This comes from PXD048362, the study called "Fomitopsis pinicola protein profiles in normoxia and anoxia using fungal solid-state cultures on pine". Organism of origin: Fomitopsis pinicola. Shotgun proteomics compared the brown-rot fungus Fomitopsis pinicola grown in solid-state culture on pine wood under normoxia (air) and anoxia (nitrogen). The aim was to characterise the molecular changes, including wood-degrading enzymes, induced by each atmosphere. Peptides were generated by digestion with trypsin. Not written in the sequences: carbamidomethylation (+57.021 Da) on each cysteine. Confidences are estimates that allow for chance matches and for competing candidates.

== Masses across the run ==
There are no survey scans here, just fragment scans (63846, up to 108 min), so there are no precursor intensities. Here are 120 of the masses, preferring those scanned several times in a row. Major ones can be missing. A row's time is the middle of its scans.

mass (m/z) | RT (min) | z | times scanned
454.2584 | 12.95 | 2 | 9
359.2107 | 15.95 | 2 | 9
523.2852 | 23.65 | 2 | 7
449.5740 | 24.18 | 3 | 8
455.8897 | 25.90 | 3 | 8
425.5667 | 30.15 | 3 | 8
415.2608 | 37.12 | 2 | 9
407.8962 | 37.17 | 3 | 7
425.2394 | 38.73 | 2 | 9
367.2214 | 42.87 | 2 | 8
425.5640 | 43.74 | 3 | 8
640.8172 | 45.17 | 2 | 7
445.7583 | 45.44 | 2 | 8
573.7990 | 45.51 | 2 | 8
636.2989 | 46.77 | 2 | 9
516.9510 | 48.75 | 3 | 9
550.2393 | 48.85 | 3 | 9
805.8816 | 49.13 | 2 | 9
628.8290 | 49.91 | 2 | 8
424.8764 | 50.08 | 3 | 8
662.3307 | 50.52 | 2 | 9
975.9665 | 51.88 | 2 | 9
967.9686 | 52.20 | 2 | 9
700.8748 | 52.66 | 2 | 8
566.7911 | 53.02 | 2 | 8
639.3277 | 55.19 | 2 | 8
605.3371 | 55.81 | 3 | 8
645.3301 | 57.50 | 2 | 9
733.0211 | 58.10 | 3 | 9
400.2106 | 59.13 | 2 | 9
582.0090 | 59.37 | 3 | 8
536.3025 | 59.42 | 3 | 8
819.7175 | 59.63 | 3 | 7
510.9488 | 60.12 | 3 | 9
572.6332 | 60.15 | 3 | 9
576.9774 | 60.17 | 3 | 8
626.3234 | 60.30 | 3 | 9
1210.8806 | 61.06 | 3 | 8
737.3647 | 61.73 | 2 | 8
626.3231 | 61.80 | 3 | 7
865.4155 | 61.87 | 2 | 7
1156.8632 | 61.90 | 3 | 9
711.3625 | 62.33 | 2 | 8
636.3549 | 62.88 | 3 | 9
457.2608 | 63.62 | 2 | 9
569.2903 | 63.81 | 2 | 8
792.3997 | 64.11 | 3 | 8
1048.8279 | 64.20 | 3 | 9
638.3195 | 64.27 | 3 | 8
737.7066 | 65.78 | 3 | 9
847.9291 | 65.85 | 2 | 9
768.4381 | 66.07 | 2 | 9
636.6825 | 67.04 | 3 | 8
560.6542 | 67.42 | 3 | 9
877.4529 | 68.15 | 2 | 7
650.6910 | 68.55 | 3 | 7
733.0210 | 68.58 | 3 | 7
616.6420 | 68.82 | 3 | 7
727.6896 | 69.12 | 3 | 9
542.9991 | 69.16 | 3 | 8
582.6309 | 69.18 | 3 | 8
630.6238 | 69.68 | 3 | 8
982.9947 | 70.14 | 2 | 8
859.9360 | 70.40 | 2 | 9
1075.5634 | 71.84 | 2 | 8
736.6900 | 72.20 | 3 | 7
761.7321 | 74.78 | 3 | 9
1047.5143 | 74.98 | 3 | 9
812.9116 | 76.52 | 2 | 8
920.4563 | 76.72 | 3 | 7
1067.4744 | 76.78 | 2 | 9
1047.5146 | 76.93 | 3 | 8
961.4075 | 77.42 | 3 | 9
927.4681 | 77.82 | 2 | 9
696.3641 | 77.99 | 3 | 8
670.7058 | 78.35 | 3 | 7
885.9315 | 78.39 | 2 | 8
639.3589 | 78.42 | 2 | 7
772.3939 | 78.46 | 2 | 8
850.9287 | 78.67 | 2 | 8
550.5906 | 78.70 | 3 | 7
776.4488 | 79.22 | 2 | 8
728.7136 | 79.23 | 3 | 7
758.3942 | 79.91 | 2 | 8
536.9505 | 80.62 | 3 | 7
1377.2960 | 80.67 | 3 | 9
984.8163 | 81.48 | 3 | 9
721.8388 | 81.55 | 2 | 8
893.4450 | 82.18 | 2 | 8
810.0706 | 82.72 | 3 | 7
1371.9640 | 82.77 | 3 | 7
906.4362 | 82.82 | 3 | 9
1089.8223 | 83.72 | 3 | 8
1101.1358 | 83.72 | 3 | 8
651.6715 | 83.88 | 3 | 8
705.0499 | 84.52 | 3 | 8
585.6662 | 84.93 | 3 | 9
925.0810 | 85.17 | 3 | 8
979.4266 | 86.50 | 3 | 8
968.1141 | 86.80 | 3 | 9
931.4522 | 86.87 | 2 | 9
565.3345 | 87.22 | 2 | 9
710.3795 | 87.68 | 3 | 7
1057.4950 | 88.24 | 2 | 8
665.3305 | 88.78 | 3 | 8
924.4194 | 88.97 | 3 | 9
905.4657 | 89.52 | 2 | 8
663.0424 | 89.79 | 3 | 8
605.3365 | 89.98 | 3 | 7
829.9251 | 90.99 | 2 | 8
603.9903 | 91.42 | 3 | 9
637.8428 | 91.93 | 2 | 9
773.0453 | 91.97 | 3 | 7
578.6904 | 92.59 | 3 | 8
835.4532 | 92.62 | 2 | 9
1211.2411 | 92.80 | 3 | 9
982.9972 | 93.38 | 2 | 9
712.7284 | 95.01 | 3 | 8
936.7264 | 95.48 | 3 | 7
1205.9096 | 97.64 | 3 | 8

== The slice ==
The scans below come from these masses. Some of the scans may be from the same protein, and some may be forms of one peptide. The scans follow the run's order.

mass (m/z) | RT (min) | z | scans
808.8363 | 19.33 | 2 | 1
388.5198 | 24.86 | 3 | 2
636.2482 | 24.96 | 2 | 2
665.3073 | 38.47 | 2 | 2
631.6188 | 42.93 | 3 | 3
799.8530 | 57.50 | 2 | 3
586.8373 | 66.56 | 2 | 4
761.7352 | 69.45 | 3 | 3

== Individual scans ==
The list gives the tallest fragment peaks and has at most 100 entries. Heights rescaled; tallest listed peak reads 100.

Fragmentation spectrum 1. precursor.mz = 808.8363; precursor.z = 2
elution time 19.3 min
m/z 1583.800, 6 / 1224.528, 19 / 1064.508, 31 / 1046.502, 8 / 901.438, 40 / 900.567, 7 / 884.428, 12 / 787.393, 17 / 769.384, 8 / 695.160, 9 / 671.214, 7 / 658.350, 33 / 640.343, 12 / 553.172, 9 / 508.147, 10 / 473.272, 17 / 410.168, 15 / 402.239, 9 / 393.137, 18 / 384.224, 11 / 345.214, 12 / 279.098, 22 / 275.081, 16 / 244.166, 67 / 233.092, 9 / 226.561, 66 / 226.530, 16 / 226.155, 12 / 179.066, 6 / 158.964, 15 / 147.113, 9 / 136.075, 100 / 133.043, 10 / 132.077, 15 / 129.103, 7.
Fragment assignments: 129.103 [y1-H2O], 133.043 [C(cam) immonium], 136.075 [Y immonium], 147.113 [y1], 226.155 [y2-H2O], 244.166 [y2], 275.081 [internal NC], 279.098 [b2], 345.214 [y3], 384.224 [y4-H2O], 393.137 [b3], 402.239 [y4], 473.272 [y5], 553.172 [b4], 640.343 [y7-H2O], 658.350 [y7], 769.384 [y8-H2O], 787.393 [y8], 901.438 [y9], 1064.508 [y10], 1224.528 [y11]
Match: YDNCYNEGQAGTPK
Assignment confidence: 99%
Next best: none close
Source protein: Alpha-galactosidase (FOMPIDRAFT_97082, S8FSG9, Fomitopsis schrenkii)

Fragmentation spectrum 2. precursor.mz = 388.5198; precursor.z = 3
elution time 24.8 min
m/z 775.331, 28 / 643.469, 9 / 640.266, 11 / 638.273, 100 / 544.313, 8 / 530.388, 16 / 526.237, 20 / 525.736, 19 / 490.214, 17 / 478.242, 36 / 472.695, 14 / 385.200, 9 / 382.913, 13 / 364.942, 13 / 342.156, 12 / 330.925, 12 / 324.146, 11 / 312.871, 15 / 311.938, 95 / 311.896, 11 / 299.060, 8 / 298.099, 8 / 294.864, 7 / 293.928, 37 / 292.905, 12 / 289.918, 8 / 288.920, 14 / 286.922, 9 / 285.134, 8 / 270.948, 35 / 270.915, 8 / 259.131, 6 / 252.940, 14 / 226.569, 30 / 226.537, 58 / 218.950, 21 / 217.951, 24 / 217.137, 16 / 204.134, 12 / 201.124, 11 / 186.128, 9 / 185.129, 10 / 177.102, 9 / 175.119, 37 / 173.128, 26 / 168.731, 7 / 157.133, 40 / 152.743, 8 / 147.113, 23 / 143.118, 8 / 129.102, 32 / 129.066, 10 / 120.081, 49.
Fragment assignments: 120.081 [F immonium], 157.133 [a2], 175.119 [y1], 185.129 [b2], 342.156 [internal GFH], 478.242 [y4], 490.214 [y8^2], 525.736 [y9^2], 526.237 [y9^2 iso1], 638.273 [y5], 775.331 [y6]
Match: LAGFHCAMTR
Assignment confidence: 99%
Next best: none close
Source protein: Alpha-galactosidase (FOMPIDRAFT_97082, S8FSG9, Fomitopsis schrenkii)

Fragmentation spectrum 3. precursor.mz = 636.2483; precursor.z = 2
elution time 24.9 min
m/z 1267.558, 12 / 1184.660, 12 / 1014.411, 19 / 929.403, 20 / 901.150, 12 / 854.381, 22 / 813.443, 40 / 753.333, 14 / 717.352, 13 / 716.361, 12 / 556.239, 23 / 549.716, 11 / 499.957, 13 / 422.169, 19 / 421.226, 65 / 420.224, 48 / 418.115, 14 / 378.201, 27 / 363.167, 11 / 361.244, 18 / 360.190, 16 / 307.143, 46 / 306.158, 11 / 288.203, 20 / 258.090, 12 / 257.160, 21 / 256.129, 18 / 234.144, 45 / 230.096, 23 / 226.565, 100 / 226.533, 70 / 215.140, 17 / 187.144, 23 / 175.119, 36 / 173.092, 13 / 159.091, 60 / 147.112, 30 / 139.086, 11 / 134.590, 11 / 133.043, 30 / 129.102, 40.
Fragment assignments: 129.102 [y1-H2O], 133.043 [a1], 147.112 [y1], 230.096 [a2], 258.090 [b2], 307.143 [y2], 418.115 [b3], 422.169 [y3], 556.239 [y9^2], 753.333 [y6], 854.381 [y7], 1014.411 [y8]
Match: CPCTSMIDCK
Assignment confidence: 99%
Next best: none close
Source protein: Alpha-galactosidase (FOMPIDRAFT_97082, S8FSG9, Fomitopsis schrenkii)

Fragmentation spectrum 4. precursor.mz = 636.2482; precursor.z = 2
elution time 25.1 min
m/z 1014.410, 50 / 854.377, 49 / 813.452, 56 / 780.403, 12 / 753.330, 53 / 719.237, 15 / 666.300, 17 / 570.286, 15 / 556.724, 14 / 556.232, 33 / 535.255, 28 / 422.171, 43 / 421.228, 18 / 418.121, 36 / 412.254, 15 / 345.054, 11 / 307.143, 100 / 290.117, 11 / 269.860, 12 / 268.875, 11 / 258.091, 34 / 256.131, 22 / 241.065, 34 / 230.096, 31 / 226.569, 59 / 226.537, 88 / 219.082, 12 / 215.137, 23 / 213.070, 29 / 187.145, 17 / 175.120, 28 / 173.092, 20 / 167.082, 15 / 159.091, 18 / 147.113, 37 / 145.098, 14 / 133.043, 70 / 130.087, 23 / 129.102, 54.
Same precursor as scan 3 and at about the same time. Recurring here: that scan's b3, y1, y2, y3, y6, y7, y8 and y9^2.
Fragment assignments: 129.102 [y1-H2O], 130.087 [y1-NH3], 133.043 [a1], 147.113 [y1], 219.082 [internal SM], 230.096 [a2], 258.091 [b2], 290.117 [y2-NH3], 307.143 [y2], 418.121 [b3], 422.171 [y3], 535.255 [y4], 556.232 [y9^2], 666.300 [y5], 719.237 [b6-H2O], 753.330 [y6], 854.377 [y7], 1014.410 [y8]
Match: CPCTSMIDCK
Assignment confidence: 99%
Next best: none close
Source protein: Alpha-galactosidase (FOMPIDRAFT_97082, S8FSG9, Fomitopsis schrenkii)

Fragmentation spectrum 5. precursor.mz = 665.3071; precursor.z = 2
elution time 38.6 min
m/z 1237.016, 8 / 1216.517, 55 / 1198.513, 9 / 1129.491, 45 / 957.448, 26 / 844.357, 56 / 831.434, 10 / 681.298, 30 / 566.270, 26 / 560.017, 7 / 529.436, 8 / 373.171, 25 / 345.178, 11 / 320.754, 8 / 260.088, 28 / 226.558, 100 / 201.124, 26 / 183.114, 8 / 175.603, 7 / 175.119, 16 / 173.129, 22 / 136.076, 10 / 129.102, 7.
Fragment assignments: 136.076 [Y immonium], 173.129 [a2], 175.119 [y1], 183.114 [b2-H2O], 201.124 [b2], 260.088 [internal SGD], 345.178 [a4], 373.171 [b4], 566.270 [y4], 681.298 [y5], 844.357 [y6], 957.448 [y7], 1129.491 [y9], 1198.513 [y10-H2O], 1216.517 [y10]
Match: ISGDIYDNYNR
Assignment confidence: 99%
Next best: none close
Source protein: Alpha-galactosidase (FOMPIDRAFT_97082, S8FSG9, Fomitopsis schrenkii)

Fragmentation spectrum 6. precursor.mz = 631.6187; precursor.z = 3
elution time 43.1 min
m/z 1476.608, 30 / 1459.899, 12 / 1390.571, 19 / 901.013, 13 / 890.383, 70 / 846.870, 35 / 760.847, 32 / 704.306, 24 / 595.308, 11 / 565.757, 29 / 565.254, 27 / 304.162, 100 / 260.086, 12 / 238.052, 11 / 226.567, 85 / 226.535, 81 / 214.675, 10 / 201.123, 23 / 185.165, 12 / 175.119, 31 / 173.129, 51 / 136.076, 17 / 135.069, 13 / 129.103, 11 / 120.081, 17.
Fragment assignments: 136.076 [Y immonium], 173.129 [a2], 175.119 [y1], 201.123 [b2], 260.086 [internal SGD], 304.162 [y2], 565.254 [y8^2], 565.757 [y8^2 iso1], 704.306 [y10^2], 760.847 [y11^2], 846.870 [y13^2], 890.383 [y14^2], 1390.571 [y10-NH3]
Match: ISGDIYDNYNRYDER
Assignment confidence: 99%
Next best: none close
Source protein: Alpha-galactosidase (FOMPIDRAFT_97082, S8FSG9, Fomitopsis schrenkii)

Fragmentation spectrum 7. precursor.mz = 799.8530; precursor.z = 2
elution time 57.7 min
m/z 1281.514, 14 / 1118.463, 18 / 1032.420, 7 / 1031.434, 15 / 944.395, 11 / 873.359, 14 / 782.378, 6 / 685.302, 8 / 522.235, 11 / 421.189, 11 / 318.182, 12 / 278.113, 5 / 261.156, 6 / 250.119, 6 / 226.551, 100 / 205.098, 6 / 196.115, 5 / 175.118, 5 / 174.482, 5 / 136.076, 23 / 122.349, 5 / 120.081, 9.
Fragment assignments: 120.081 [F immonium], 136.076 [Y immonium], 205.098 [b2], 261.156 [y3], 318.182 [b3], 421.189 [y4], 522.235 [y5], 685.302 [y6], 873.359 [y8], 944.395 [y9], 1031.434 [y10], 1118.463 [y11], 1281.514 [y12]
Match: FGIYSSAGMYTCGGK
Assignment confidence: 99%
Next best: none close
Source protein: Alpha-galactosidase (FOMPIDRAFT_97082, S8FSG9, Fomitopsis schrenkii)

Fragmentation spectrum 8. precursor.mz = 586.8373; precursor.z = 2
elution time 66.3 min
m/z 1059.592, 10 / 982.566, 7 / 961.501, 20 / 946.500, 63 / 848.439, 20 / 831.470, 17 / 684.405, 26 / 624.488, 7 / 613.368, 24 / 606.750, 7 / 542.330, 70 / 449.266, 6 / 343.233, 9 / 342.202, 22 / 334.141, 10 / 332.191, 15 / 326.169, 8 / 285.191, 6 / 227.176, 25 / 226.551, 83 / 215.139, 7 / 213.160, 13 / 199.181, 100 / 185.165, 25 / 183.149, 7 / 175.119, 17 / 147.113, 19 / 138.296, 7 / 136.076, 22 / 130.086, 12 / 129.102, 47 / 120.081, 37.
Fragment assignments: 120.081 [F immonium], 129.102 [y1-H2O], 130.086 [y1-NH3], 147.113 [y1], 199.181 [a2], 227.176 [b2], 332.191 [y3], 334.141 [internal DFA], 342.202 [b3], 542.330 [y5], 613.368 [y6], 684.405 [y7], 831.470 [y8], 946.500 [y9], 1059.592 [y10]
Match: IIDFAAPLGQK
Assignment confidence: 99%
Next best: none close
Source protein: Alpha-galactosidase (FOMPIDRAFT_97082, S8FSG9, Fomitopsis schrenkii)

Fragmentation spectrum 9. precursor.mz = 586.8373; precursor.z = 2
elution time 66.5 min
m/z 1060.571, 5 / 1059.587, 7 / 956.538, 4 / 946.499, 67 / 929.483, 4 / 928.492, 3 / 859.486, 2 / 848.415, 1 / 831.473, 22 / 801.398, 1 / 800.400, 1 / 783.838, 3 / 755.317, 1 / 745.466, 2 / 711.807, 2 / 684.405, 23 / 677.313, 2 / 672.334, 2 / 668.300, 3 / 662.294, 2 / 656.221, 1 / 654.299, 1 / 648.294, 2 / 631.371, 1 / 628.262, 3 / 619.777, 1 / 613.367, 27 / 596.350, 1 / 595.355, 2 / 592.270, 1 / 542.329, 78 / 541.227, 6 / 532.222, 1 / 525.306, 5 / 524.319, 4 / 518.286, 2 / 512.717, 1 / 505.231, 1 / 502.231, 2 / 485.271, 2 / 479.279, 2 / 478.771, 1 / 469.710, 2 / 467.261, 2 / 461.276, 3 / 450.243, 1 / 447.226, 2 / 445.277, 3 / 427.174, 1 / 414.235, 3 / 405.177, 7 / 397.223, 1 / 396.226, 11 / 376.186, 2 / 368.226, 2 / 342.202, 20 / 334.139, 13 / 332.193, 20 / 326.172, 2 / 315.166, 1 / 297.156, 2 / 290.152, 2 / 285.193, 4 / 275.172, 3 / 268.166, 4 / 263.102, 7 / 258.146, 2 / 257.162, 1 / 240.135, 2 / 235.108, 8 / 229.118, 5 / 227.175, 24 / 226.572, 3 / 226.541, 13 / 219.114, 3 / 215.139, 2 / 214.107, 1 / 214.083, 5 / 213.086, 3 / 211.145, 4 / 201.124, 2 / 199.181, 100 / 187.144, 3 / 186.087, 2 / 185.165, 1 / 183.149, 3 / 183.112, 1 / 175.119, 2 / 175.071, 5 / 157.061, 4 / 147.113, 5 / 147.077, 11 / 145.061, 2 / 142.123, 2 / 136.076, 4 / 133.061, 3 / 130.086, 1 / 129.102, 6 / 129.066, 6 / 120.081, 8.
The same precursor as scan 8 and at about the same time. Shared peaks include scan 8's y1, y3, y5, y6, y7, y8, y9 and y10.
Fragment assignments: 120.081 [F immonium], 129.102 [y1-H2O], 130.086 [y1-NH3], 147.113 [y1], 183.149 [internal PL-CO], 186.087 [internal GQ], 199.181 [a2], 201.124 [internal ID-CO], 211.145 [internal PL], 219.114 [internal FA], 227.175 [b2], 229.118 [internal ID], 235.108 [internal DF-CO], 240.135 [internal AAP], 257.162 [y2-H2O], 258.146 [y2-NH3], 263.102 [internal DF], 268.166 [internal PLG], 275.172 [y2], 290.152 [internal FAA], 315.166 [y3-NH3], 332.193 [y3], 334.139 [internal DFA], 342.202 [b3], 376.186 [internal IDF], 396.226 [internal PLGQ], 405.177 [internal DFAA], 445.277 [y4], 447.226 [internal IDFA], 525.306 [y5-NH3], 542.329 [y5], 613.367 [y6], 684.405 [y7], 831.473 [y8], 928.492 [y9-H2O], 946.499 [y9], 1059.587 [y10]
Match: IIDFAAPLGQK
Assignment confidence: 99%
Next best: none close
Source protein: Alpha-galactosidase (FOMPIDRAFT_97082, S8FSG9, Fomitopsis schrenkii)

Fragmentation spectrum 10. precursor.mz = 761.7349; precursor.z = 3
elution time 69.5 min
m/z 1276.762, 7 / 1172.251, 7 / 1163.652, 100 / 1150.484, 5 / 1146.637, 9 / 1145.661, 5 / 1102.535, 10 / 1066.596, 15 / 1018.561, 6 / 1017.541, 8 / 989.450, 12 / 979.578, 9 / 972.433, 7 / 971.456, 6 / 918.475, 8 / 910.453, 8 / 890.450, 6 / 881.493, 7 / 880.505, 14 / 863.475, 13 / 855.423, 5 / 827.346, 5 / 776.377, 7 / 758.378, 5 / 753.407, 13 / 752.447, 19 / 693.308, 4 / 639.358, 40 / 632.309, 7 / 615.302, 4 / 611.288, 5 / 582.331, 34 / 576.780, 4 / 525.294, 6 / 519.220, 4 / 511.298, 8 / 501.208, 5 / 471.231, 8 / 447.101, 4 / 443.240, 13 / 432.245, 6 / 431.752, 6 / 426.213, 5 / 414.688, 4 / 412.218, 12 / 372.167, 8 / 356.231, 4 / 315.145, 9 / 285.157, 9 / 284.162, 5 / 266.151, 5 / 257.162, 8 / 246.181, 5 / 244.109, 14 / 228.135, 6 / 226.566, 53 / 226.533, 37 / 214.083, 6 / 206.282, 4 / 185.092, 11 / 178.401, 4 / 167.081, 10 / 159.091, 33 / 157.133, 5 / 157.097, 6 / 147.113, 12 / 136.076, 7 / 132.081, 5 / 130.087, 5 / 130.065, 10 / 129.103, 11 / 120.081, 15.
Fragment assignments: 120.081 [F immonium], 129.103 [y1-H2O], 130.087 [y1-NH3], 147.113 [y1], 157.097 [internal GV], 159.091 [W immonium], 167.081 [internal PS-H2O], 185.092 [internal PS], 228.135 [internal VQ], 244.109 [b2], 246.181 [y2], 266.151 [internal PSV-H2O], 284.162 [internal PSV], 285.157 [internal GAGV], 315.145 [b3], 356.231 [y3-H2O], 372.167 [b4], 412.218 [internal PSVQ], 432.245 [y8-NH3^2], 443.240 [a5], 471.231 [b5], 511.298 [y4], 525.294 [y10-NH3^2], 582.331 [y5], 611.288 [b7-H2O], 639.358 [y6], 752.447 [y7], 776.377 [b8], 863.475 [y8-NH3], 880.505 [y8], 979.578 [y9], 989.450 [b11-H2O], 1066.596 [y10], 1102.535 [b12-H2O], 1145.661 [y11-H2O], 1146.637 [y11-NH3], 1163.652 [y11], 1276.762 [y12]
Match: WGAGVGTFSGSIPSVQIGAHQVK
Assignment confidence: 99%
Next best: none close
Source protein: Alpha-galactosidase (FOMPIDRAFT_97082, S8FSG9, Fomitopsis schrenkii)

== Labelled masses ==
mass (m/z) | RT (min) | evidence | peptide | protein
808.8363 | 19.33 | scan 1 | YDNCYNEGQAGTPK | Alpha-galactosidase (S8FSG9)
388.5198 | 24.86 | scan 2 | LAGFHCAMTR | Alpha-galactosidase (S8FSG9)
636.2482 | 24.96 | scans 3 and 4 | CPCTSMIDCK | Alpha-galactosidase (S8FSG9)
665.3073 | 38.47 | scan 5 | ISGDIYDNYNR | Alpha-galactosidase (S8FSG9)
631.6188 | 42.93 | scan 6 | ISGDIYDNYNRYDER | Alpha-galactosidase (S8FSG9)
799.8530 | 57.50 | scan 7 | FGIYSSAGMYTCGGK | Alpha-galactosidase (S8FSG9)
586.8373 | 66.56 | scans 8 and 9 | IIDFAAPLGQK | Alpha-galactosidase (S8FSG9)
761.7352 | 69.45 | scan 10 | WGAGVGTFSGSIPSVQIGAHQVK | Alpha-galactosidase (S8FSG9)

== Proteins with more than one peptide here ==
- Scans 1, 2, 3, 4, 5, 6, 7, 8, 9 and 10: 8 peptides of Alpha-galactosidase (FOMPIDRAFT_97082, S8FSG9, Fomitopsis schrenkii). These scans cover residues 110-124, 148-161, 206-251 and 397-419 of its 437 residues.